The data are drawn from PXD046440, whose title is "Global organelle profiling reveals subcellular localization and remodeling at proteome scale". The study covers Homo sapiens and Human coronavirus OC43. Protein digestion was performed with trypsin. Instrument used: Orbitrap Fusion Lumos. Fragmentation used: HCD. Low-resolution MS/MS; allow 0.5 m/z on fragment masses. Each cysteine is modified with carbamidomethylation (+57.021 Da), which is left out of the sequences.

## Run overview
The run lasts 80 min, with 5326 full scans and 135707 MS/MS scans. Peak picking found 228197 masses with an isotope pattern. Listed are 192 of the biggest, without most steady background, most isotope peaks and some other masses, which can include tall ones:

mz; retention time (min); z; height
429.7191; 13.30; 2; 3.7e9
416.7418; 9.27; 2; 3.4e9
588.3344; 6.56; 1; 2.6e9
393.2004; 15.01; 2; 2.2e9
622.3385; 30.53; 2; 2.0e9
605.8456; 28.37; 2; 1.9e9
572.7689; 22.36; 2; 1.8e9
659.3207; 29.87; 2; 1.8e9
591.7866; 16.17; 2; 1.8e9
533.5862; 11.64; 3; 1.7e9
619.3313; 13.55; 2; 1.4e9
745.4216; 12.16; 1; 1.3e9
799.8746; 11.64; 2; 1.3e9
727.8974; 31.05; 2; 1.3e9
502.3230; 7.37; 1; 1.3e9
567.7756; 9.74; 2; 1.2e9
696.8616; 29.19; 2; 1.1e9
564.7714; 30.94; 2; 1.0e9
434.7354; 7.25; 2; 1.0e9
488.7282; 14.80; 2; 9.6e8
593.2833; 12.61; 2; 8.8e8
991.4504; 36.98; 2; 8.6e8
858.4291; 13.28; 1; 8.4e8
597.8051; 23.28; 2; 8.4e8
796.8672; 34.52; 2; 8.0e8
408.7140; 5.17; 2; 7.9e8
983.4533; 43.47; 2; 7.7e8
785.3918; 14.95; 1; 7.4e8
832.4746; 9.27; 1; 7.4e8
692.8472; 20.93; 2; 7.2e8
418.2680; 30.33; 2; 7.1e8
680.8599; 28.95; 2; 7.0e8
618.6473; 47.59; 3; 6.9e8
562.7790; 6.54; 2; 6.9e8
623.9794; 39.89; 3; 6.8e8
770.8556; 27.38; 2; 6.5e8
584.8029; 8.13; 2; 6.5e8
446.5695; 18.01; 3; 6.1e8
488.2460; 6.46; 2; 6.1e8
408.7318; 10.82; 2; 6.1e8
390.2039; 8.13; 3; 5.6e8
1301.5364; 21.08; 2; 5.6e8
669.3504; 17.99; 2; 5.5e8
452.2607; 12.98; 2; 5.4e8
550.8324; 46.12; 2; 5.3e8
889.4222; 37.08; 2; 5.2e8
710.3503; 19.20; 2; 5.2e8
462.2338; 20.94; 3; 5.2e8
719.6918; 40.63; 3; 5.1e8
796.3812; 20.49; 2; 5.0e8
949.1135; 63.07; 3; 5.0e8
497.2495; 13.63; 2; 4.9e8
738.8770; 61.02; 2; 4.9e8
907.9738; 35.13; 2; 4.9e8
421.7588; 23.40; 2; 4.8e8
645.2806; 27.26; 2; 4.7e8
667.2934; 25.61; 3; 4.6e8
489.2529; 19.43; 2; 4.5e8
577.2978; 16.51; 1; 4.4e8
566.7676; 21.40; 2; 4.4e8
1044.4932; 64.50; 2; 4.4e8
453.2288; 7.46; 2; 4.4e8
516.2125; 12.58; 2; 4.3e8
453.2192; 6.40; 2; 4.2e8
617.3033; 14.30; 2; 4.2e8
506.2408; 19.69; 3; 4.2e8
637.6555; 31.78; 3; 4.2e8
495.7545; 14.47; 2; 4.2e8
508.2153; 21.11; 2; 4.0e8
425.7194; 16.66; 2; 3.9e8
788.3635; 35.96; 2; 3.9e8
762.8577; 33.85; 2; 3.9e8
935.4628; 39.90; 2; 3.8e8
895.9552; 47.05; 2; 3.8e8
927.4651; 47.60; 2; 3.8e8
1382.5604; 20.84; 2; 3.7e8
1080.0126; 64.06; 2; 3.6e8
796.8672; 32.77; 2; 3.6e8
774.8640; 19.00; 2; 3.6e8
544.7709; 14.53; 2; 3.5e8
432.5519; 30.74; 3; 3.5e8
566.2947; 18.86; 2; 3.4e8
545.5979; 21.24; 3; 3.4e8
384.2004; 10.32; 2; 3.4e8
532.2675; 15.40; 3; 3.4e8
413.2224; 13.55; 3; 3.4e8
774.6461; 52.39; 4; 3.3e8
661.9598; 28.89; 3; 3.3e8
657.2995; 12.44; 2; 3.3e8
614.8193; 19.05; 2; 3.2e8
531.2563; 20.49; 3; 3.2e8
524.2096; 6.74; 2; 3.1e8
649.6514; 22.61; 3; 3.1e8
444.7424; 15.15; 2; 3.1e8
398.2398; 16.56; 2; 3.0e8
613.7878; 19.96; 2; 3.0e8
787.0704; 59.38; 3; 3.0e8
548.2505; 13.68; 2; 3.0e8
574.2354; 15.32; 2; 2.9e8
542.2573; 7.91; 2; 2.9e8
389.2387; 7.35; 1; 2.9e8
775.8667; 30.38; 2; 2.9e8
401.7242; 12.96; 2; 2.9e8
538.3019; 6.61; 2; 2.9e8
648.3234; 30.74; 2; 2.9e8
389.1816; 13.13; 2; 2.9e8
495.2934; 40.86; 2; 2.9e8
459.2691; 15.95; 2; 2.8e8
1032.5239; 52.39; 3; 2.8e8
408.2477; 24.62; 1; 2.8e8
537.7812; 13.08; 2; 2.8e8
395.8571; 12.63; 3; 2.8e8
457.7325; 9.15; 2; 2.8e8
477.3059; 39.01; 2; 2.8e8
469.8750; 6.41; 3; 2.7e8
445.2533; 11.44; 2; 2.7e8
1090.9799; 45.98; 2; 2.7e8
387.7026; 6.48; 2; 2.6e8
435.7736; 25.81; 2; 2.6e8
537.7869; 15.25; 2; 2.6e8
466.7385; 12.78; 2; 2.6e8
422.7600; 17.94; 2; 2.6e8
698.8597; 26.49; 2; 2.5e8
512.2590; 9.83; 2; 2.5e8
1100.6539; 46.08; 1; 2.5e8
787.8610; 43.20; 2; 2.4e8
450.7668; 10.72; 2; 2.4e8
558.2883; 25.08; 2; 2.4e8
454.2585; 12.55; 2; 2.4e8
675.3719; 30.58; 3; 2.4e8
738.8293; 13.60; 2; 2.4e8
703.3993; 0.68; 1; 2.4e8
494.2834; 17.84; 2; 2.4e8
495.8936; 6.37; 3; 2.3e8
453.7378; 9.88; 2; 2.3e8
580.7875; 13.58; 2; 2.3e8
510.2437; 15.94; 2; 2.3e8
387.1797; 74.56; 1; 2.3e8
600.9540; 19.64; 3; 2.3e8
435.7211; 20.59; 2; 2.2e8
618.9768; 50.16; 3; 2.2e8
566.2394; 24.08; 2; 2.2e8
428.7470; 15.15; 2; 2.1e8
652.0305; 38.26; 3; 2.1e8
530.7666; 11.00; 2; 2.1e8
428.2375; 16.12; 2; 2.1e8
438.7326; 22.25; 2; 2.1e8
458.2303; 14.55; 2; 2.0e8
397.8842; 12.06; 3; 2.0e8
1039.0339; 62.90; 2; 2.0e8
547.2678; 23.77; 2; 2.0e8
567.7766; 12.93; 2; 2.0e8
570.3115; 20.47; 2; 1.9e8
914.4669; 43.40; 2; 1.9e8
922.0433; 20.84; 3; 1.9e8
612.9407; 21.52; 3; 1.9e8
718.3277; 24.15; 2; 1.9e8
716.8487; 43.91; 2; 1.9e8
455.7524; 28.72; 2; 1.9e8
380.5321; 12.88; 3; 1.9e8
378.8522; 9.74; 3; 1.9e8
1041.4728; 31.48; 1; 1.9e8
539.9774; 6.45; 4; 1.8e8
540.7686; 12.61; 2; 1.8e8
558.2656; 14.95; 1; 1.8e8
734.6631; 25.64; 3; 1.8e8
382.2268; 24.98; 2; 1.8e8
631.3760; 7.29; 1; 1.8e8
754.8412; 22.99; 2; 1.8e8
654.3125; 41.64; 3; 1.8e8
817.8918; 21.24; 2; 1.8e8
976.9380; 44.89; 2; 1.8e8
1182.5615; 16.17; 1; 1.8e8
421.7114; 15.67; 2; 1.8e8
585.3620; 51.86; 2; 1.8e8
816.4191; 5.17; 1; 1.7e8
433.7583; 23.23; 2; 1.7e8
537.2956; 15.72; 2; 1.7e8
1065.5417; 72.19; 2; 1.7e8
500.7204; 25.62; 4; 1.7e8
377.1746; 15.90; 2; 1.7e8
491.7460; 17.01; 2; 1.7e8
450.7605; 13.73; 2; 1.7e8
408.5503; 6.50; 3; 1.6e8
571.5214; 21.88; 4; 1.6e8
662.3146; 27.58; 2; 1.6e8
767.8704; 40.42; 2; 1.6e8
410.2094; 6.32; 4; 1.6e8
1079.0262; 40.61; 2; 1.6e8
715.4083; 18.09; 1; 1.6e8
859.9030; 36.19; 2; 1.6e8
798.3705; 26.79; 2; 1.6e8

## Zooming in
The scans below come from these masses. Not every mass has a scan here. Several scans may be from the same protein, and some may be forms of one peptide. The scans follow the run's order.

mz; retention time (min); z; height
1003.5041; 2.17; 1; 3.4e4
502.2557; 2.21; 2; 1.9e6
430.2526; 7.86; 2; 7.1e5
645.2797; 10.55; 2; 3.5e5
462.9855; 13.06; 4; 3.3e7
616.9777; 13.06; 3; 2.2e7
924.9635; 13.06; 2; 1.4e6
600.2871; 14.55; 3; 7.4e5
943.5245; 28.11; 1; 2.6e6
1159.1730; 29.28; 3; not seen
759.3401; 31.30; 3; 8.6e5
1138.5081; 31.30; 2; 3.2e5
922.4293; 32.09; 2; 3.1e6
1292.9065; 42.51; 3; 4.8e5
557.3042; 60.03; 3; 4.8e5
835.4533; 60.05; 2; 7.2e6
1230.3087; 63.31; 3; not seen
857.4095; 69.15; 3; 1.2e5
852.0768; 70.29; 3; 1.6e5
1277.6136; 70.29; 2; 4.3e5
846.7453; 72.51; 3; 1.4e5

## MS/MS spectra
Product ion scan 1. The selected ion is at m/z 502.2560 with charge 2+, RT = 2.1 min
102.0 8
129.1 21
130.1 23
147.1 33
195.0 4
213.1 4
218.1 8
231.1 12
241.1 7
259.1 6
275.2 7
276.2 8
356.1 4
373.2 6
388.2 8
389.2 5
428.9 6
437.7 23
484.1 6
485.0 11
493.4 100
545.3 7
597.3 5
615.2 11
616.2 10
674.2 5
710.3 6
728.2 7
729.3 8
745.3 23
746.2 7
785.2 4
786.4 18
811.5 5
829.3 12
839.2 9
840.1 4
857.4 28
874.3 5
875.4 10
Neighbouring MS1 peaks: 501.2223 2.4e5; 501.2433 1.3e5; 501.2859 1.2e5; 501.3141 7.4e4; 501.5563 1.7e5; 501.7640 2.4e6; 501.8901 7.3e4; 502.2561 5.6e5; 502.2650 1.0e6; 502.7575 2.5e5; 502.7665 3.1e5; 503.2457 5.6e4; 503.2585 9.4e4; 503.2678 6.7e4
Best match: EEAERLEK (prob. 99%)
Annotated peaks: 147.1 y1 +K | 276.2 y2 +E | 545.3 y4 +RL | 674.2 y5 +E | 745.3 y6 +A | 373.2 y6(2+) | 874.3 y7 +E | 437.7 y7(2+) | 615.2 b5 | 728.2 b6 +L | 857.4 b7 +E | 129.1 y1-H2O | 130.1 y1-NH3 | 241.1 b2-H2O | 597.3 b5-H2O | 710.3 b6-H2O | 839.2 b7-H2O | 102.0 a1 | 231.1 a2 | 829.3 a7 | 493.4 precursor-H2O(2+) | 746.2 y6 13C | 840.1 b7-H2O 13C

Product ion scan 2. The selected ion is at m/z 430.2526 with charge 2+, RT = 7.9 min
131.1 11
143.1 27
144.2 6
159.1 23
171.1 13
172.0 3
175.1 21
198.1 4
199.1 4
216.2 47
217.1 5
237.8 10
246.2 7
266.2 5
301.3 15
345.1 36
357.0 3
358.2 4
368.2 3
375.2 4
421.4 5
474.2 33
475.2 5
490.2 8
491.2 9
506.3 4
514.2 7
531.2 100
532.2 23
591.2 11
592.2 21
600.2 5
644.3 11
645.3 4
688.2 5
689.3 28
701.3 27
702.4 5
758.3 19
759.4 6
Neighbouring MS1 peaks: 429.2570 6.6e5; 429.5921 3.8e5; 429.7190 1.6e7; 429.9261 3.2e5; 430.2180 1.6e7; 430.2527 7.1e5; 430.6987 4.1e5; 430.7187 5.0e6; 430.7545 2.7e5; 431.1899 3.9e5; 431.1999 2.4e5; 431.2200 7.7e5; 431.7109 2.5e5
Best match: TGVKEVAR (prob. 99%)
Annotated peaks: 175.1 y1 +R | 246.2 y2 +A | 345.1 y3 +V | 474.2 y4 +E | 237.8 y4(2+) | 701.3 y6 +VK | 758.3 y7 +G | 159.1 b2 +TG | 368.2 b4-H2O | 131.1 a2 | 358.2 a4 | 421.4 precursor-H2O(2+) | 475.2 y4 13C | 702.4 y6 13C | 759.4 y7 13C

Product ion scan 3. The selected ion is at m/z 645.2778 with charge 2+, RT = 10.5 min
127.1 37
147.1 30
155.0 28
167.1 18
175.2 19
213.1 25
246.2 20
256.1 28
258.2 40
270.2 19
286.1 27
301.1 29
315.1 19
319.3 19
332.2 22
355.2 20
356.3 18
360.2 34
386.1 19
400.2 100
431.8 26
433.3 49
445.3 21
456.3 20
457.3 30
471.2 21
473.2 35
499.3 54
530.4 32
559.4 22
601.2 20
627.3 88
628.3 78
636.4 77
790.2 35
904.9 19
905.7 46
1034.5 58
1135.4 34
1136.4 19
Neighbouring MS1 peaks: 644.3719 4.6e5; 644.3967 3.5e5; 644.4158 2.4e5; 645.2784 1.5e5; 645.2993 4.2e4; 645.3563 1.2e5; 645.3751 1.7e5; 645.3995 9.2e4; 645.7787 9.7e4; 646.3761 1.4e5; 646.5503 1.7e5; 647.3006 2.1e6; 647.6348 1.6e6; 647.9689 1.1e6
Best match: GPTEDAQEDAEK (prob. 99%)
Annotated peaks: 147.1 y1 +K | 360.2 y6(2+) | 790.2 y7 +A | 1034.5 y9 +ED | 1135.4 y10 +T | 155.0 b2 +GP | 256.1 b3 +T | 559.4 y10-H2O(2+) | 127.1 a2 | 636.4 precursor-H2O(2+) | 1136.4 y10 13C

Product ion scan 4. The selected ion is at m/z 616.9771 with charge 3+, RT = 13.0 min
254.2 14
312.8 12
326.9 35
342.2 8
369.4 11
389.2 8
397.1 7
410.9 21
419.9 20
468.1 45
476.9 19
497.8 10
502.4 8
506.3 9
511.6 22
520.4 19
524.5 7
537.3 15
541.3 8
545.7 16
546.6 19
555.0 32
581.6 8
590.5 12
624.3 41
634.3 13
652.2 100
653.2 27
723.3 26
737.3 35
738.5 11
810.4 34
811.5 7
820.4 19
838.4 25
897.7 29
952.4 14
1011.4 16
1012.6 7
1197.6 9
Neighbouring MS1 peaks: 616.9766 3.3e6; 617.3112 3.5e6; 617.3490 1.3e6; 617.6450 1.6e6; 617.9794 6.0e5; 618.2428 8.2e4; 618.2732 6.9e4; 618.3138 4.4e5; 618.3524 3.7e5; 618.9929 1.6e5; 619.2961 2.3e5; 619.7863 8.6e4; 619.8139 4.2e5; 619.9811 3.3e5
Best match: PRPSADLTNSSAPSPSHK (prob. 99%)
Annotated peaks: 468.1 y4 | 555.0 y5 +S | 652.2 y6 +P | 326.9 y6(2+) | 723.3 y7 +A | 810.4 y8 +S | 1011.4 y10 +NS | 506.3 y10(2+) | 254.2 b2 +PR | 624.3 b6 | 312.8 b6(2+) | 737.3 b7 +L | 369.4 b7(2+) | 838.4 b8 +T | 419.9 b8(2+) | 952.4 b9 +N | 476.9 b9(2+) | 520.4 b10(2+) +S | 1197.6 b12 +SA | 537.3 y5-H2O | 634.3 y6-H2O | 820.4 b8-H2O | 653.2 y6 13C | 738.5 b7 13C | 811.5 y8 13C | 1012.6 y10 13C

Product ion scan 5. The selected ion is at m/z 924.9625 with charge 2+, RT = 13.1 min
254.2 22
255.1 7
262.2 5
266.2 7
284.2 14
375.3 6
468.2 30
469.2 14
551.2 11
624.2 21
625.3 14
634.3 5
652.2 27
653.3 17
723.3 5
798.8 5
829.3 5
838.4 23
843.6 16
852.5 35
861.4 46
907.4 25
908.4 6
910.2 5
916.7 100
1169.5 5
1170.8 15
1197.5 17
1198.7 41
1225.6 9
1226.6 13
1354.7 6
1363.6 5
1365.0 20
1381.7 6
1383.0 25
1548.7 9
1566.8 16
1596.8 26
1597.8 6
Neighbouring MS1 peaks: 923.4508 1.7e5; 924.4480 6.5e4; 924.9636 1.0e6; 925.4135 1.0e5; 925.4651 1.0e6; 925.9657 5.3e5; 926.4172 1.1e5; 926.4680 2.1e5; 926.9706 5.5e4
Same neutral mass as scan 4, at another charge and at about the same time. The peaks in common include that scan's b2, b6, b8, b12, y4, y6 and y7.
Best match: PRPSADLTNSSAPSPSHK (prob. 90%)
Annotated peaks: 284.2 y2 +HK | 468.2 y4 +PS | 652.2 y6 +PS | 723.3 y7 +A | 1225.6 y12 | 254.2 b2 +PR | 624.2 b6 | 838.4 b8 +LT | 1197.5 b12 | 1381.7 b14 +PS | 266.2 y2-H2O | 634.3 y6-H2O | 1363.6 b14-H2O | 1548.7 b16-NH3 | 1169.5 a12

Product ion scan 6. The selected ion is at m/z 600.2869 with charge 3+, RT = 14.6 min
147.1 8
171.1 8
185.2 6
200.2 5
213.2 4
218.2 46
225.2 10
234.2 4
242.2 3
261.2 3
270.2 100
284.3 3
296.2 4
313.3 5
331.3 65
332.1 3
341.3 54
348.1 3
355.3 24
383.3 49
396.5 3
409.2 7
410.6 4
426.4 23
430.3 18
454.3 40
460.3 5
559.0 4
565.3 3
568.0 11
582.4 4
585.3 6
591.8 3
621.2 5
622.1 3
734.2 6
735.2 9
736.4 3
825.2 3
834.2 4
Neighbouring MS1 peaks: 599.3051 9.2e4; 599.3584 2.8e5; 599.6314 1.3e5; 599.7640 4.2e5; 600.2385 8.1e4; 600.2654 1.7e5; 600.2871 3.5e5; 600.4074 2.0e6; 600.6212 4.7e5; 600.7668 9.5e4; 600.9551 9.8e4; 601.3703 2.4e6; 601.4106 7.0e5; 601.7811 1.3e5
Best match: none found

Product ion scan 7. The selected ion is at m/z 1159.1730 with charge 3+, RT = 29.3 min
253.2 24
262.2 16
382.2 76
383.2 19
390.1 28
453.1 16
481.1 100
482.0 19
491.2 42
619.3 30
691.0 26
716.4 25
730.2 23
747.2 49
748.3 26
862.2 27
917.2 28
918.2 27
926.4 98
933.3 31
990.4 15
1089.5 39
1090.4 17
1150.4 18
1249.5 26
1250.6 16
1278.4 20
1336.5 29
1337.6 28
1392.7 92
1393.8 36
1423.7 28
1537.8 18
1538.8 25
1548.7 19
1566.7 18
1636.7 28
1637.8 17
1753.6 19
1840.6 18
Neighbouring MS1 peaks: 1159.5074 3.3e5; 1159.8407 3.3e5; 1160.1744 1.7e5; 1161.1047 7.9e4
Best match: DHEVPLGNAGCQTSVASSQNSSCGDGIQQTQDK (prob. 99%)
Annotated peaks: 262.2 y2 +DK | 390.1 y3 +Q | 491.2 y4 +T | 619.3 y5 +Q | 747.2 y6 +Q | 1089.5 y10 | 1249.5 y11 +C | 1336.5 y12 +S | 1423.7 y13 +S | 253.2 b2 +DH | 382.2 b3 +E | 481.1 b4 +V | 933.3 b9 | 990.4 b10 +G | 1150.4 b11 +C | 1278.4 b12 +Q | 1636.7 b16 | 1538.8 y30-H2O(2+) | 1548.7 b15-NH3 | 453.1 a4 | 862.2 b17(2+) or b8 | 383.2 b3 13C | 482.0 b4 13C | 1090.4 y10 13C | 1337.6 y12 13C | 1637.8 b16 13C

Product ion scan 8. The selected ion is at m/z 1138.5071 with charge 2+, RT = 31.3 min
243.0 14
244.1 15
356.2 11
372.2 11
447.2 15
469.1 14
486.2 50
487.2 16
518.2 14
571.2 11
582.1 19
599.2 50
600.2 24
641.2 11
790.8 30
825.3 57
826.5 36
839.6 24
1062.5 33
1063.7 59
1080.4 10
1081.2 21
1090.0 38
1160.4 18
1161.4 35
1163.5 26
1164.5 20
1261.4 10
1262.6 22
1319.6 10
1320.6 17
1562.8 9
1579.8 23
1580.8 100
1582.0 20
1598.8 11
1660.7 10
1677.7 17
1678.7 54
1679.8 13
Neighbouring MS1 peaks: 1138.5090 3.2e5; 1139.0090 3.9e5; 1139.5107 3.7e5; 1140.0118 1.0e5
Best match: DQQNLPYGVTPAS[Phospho]PSGHSQGR (prob. 95%)
Annotated peaks: 447.2 y4 | 641.2 y6 +GH | 825.3 y8 +PS | 1063.7 y10 +AS[Phospho] | 1160.4 y11 +P | 1261.4 y12 +T | 1580.8 y15 +YGV | 790.8 y15(2+) | 1677.7 y16 +P | 839.6 y16(2+) | 1081.2 y20(2+) | 244.1 b2 +DQ | 372.2 b3 +Q | 486.2 b4 +N | 599.2 b5 +L | 1062.5 y11-H3PO4 | 1163.5 y12-H3PO4 | 1262.6 y13-H3PO4 | 1319.6 y14-H3PO4 | 1579.8 y16-H3PO4 | 1660.7 y16-NH3 | 469.1 b4-NH3 | 582.1 b5-NH3 | 571.2 a5 | 1090.0 precursor-H3PO4(2+) | 487.2 b4 13C | 600.2 b5 13C | 826.5 y8 13C | 1164.5 y12-H3PO4 13C | 1582.0 y15 13C

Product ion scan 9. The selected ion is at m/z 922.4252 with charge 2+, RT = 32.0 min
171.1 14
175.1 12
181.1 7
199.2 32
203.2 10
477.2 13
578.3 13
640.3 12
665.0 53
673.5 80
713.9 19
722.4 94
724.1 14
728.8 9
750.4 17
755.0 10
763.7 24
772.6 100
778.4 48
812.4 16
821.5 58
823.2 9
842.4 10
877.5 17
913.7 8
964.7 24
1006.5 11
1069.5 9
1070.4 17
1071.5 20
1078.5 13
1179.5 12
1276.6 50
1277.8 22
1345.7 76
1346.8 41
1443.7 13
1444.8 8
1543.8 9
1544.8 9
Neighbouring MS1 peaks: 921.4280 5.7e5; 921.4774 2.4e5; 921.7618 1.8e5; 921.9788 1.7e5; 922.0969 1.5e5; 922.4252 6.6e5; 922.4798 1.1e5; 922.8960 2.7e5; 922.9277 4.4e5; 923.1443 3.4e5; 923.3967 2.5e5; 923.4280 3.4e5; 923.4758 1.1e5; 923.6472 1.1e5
Best match: TTPTPS[Phospho]TNSVLSTSTNR (prob. 90%)
Annotated peaks: 477.2 y4 | 578.3 y5 +T | 778.4 y7 +LS | 877.5 y8 +V | 964.7 y9 +S | 1078.5 y10 +N | 1443.7 y13 +PS[Phospho]T | 722.4 y13(2+) | 821.5 y15(2+) +PT | 203.2 b2 +TT | 1345.7 y13-H3PO4 | 673.5 y13-H3PO4(2+) | 724.1 y14-H3PO4(2+) | 1543.8 y15-H3PO4 | 812.4 y15-H2O(2+) | 823.2 y16-H3PO4(2+) | 175.1 y1 or a2 | 665.0 b6 or y6 | 772.6 y15-H3PO4(2+) or y14(2+) | 1179.5 y11 or b11 | 913.7 precursor-H2O(2+) | 1346.8 y13-H3PO4 13C | 1444.8 y13 13C

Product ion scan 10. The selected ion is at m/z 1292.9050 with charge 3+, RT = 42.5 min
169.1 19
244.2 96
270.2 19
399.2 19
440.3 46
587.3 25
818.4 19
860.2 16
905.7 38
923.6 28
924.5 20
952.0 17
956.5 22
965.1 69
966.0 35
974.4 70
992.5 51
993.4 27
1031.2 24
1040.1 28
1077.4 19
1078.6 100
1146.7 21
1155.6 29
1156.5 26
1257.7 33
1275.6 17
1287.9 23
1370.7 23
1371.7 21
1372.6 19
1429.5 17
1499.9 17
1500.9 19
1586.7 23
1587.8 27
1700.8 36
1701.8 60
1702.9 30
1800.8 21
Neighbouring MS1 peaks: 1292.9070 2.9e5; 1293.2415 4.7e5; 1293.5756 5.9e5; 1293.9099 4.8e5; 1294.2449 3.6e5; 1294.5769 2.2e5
Best match: PATETSMNTASHSLCEQTMVNSENTYSSGSSFPVPK (prob. 90%)
Annotated peaks: 244.2 y2 +PK | 440.3 y4 +PV | 818.4 y8 | 905.7 y9 +S | 992.5 y10 +S | 1155.6 y11 +Y | 1370.7 y13 +NT | 1499.9 y14 +E | 1586.7 y15 +S | 1700.8 y16 +N | 169.1 b2 +PA | 270.2 b3 +T | 399.2 b4 +E | 923.6 b17(2+) | 974.4 b18(2+) +T | 965.1 b18-H2O(2+) | 587.3 b6 or y5 | 993.4 y10 13C | 1156.5 y11 13C | 1371.7 y13 13C | 1500.9 y14 13C | 1587.8 y15 13C

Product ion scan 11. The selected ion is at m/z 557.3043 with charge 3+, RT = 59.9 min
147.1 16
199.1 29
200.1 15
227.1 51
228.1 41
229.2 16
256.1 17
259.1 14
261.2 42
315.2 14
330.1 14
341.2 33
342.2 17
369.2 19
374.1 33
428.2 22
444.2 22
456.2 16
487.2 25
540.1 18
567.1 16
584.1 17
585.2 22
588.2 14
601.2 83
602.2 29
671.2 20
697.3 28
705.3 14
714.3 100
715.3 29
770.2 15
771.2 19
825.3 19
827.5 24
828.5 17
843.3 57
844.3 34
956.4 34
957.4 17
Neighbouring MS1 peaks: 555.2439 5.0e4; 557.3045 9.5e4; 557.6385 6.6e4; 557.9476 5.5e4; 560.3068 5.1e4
Best match: PASISEEELLNLINK (prob. 99%)
Annotated peaks: 147.1 y1 +K | 261.2 y2 +N | 374.1 y3 +I | 487.2 y4 +L | 601.2 y5 +N | 827.5 y7 +LL | 256.1 b3 +PAS | 369.2 b4 +I | 456.2 b5 +S | 585.2 b6 +E | 843.3 b8 +EE | 705.3 b13(2+) | 697.3 y6-NH3 | 567.1 b6-H2O | 825.3 b8-H2O | 341.2 a4 | 428.2 a5 | 714.3 b7 or y6 | 956.4 y8 or b9 | 602.2 y5 13C | 844.3 b8 13C

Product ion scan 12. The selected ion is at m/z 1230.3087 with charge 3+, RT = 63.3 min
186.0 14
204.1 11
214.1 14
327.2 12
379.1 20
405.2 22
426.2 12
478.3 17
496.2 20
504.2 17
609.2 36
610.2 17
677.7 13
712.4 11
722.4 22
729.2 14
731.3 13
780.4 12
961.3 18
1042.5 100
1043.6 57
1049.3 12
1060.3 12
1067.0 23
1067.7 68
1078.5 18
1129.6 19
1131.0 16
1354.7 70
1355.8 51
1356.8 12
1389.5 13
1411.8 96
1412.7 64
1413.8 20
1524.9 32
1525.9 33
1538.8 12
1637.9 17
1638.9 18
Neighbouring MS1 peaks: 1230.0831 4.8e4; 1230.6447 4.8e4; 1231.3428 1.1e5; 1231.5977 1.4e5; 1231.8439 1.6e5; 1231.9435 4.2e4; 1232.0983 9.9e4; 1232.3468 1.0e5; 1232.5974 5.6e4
Best match: NVIATETSYVTGSTMPPTTVILGPSQPQSLIVTER as its M+1 isotope (prob. 90%)
Annotated peaks: 405.2 y3 +TER | 504.2 y4 +V | 1042.5 y9 | 1354.7 y12 +PSQ | 1411.8 y13 +G | 1524.9 y14 +L | 1637.9 y15 +I | 1067.0 y20(2+) | 214.1 b2 +NV | 327.2 b3 +I | 1078.5 b10 | 186.0 a2 | 712.4 b7-NH3 or y6-H2O | 1043.6 y9 13C | 1355.8 y12 13C | 1412.7 y13 13C | 1525.9 y14 13C | 1638.9 y15 13C

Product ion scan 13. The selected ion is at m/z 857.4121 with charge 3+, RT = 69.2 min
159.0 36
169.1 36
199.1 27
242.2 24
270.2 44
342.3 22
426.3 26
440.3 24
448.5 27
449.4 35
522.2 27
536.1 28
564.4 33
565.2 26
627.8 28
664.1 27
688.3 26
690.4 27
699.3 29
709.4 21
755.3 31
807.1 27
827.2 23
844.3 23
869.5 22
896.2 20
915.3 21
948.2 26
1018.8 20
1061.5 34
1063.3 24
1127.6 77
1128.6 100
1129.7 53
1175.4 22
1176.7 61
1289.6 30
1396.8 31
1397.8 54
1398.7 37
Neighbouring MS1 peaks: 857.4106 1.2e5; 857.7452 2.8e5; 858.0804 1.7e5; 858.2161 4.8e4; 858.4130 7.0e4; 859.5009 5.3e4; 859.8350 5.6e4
Best match: M[Oxidation]CLDQYSM[Oxidation]LPATPWGVWEIIK (prob. 90%)
Annotated peaks: 688.3 y5 | 844.3 y7 +GV | 1127.6 y9 +PW | 564.4 y9(2+) | 1396.8 y12 +PAT | 699.3 y12(2+) | 755.3 y13(2+) +L | 536.1 b4 | 664.1 b5 +Q | 827.2 b6 +Y | 1061.5 b8 +SM[Oxidation] | 242.2 y2-H2O | 896.2 b7-H2O | 159.0 imm W

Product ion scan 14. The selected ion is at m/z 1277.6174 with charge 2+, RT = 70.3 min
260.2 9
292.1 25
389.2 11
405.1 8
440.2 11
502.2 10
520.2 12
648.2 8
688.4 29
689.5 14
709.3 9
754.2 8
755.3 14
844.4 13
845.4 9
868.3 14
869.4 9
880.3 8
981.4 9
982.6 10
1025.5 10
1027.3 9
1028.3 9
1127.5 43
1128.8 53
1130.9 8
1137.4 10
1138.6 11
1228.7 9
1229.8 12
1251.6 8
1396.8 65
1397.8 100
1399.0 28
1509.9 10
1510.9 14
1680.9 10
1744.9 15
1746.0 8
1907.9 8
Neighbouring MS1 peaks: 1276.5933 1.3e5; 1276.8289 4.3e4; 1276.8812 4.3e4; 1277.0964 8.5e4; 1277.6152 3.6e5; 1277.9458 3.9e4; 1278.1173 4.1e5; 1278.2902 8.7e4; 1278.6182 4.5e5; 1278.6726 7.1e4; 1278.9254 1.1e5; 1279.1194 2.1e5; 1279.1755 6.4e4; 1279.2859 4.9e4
Against scan 13, this peptide measures about 15.99 Da lighter. Shared peaks include that scan's y5, y7, y9, y12 and y13(2+). Moved by the same mass: scan 13's b4 to 520.2, b5 to 648.2.
Best match: MCLDQYSM[Oxidation]LPATPWGVWEIIK (prob. 99%)
Annotated peaks: 260.2 y2 +IK | 688.4 y5 +WEI | 844.4 y7 +GV | 1127.5 y9 +PW | 1228.7 y10 +T | 1396.8 y12 +PA | 1509.9 y13 +L | 755.3 y13(2+) | 292.1 b2 +MC | 405.1 b3 +L | 520.2 b4 +D | 648.2 b5 +Q | 880.3 b7-H2O | 1027.3 b8-H2O | 1028.3 b8-NH3 | 502.2 y4 or b4-H2O | 689.5 y5 13C | 845.4 y7 13C

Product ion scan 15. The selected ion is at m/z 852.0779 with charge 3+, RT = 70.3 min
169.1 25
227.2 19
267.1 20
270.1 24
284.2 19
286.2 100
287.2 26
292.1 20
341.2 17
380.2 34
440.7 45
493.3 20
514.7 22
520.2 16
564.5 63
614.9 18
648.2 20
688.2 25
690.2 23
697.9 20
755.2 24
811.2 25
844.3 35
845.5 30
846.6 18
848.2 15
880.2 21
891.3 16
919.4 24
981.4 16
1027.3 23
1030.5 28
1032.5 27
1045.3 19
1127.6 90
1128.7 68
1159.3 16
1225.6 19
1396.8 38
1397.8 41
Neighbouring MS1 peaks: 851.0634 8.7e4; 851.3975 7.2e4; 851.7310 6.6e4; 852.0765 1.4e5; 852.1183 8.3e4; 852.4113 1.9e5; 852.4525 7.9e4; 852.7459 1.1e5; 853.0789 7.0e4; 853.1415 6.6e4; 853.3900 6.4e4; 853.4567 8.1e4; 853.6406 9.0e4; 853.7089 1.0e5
The same neutral mass as scan 14, in a different charge state and at about the same time. Recurring here: that scan's b2, b4, b5, y5, y7, y9, y12 and y13(2+).
Best match: MCLDQYSM[Oxidation]LPATPWGVWEIIK (prob. 99%)
Annotated peaks: 688.2 y5 | 844.3 y7 +GV | 1030.5 y8 +W | 1127.6 y9 +P | 564.5 y9(2+) | 614.9 y10(2+) +T | 1396.8 y12 +PA | 755.2 y13(2+) +L | 292.1 b2 +MC | 520.2 b4 +LD | 648.2 b5 +Q | 811.2 b6 +Y | 1045.3 b8 +SM[Oxidation] | 880.2 b7-H2O | 1027.3 b8-H2O or b17(2+) | 1128.7 y9 13C | 1397.8 y12 13C

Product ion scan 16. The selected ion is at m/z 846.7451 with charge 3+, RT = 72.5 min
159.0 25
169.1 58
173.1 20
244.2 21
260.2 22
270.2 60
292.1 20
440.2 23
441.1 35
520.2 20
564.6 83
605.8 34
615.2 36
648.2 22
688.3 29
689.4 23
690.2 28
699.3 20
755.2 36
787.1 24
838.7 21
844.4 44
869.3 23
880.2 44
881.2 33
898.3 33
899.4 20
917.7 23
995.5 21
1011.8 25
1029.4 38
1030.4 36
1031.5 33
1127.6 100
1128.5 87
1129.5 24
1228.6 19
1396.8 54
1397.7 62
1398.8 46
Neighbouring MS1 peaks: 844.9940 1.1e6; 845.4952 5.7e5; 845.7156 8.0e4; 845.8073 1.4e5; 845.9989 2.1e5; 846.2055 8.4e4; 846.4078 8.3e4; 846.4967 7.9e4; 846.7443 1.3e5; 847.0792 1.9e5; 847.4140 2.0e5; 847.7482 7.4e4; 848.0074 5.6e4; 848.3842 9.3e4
Compared with scan 15, this peptide measures about 16.00 Da lighter. Recurring here: that scan's b4, b5, y5, y7, y9, y9(2+), y10(2+) and y12. Moved by the same mass: scan 15's b8 to 1029.4.
Best match: MCLDQYSMLPATPWGVWEIIK (prob. 99%)
Annotated peaks: 260.2 y2 +IK | 688.3 y5 +WEI | 787.1 y6 +V | 844.4 y7 +G | 1127.6 y9 +PW | 564.6 y9(2+) | 1228.6 y10 +T | 615.2 y10(2+) | 1396.8 y12 +PA | 699.3 y12(2+) | 292.1 b2 +MC | 520.2 b4 +LD | 648.2 b5 +Q | 898.3 b7 +YS | 1029.4 b8 +M | 880.2 b7-H2O | 838.7 b14-H2O(2+) | 690.2 y12-H2O(2+) or y12-NH3(2+) | 755.2 b13(2+) or y13(2+) | 159.0 imm W | 899.4 b7 13C | 1128.5 y9 13C

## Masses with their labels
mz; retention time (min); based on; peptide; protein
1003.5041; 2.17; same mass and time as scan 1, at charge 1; EEAERLEK; RDX
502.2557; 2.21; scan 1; EEAERLEK; RDX
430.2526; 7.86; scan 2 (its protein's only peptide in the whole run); TGVKEVAR; LGSN (rests on one peptide)
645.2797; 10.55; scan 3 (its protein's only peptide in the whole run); GPTEDAQEDAEK; CLEC16A (rests on one peptide)
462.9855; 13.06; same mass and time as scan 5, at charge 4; PRPSADLTNSSAPSPSHK; MARK2
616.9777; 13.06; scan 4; PRPSADLTNSSAPSPSHK; MARK2
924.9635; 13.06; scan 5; PRPSADLTNSSAPSPSHK; MARK2
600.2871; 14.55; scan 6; no label; -
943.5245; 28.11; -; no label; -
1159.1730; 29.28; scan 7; DHEVPLGNAGCQTSVASSQNSSCGDGIQQTQDK; DCLRE1A
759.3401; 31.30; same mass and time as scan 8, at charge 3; DQQNLPYGVTPAS[Phospho]PSGHSQGR; MARK2
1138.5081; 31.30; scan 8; DQQNLPYGVTPAS[Phospho]PSGHSQGR; MARK2
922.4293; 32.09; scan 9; TTPTPS[Phospho]TNSVLSTSTNR; MARK2
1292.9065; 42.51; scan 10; PATETSMNTASHSLCEQTMVNSENTYSSGSSFPVPK; DSG2
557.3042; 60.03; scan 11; PASISEEELLNLINK; MTHFD2
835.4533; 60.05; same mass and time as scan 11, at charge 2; PASISEEELLNLINK; MTHFD2
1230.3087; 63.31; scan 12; NVIATETSYVTGSTMPPTTVILGPSQPQSLIVTER as its M+1 isotope; DSG2
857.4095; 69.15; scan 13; M[Oxidation]CLDQYSM[Oxidation]LPATPWGVWEIIK; MTHFD2
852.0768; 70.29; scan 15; MCLDQYSM[Oxidation]LPATPWGVWEIIK; MTHFD2
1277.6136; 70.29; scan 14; MCLDQYSM[Oxidation]LPATPWGVWEIIK; MTHFD2
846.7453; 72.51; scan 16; MCLDQYSMLPATPWGVWEIIK; MTHFD2

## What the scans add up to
- Scans 4, 5, 8 and 9: 3 peptides of Serine/threonine-protein kinase MARK2 (MARK2, Q7KZI7). These scans cover residues 377-394, 466-482 and 607-627 of its 788 residues.
- Scans 10 and 12: 2 peptides of Desmoglein-2 (DSG2, Q14126). These scans cover residues 857-892 and 932-966 of its 1118 residues.
- Scans 11, 13, 14, 15 and 16: 2 peptides of Bifunctional methylenetetrahydrofolate dehydrogenase/cyclohydrolase, mitochondrial (MTHFD2, P13995). These scans cover residues 105-119 and 165-185 of its 350 residues.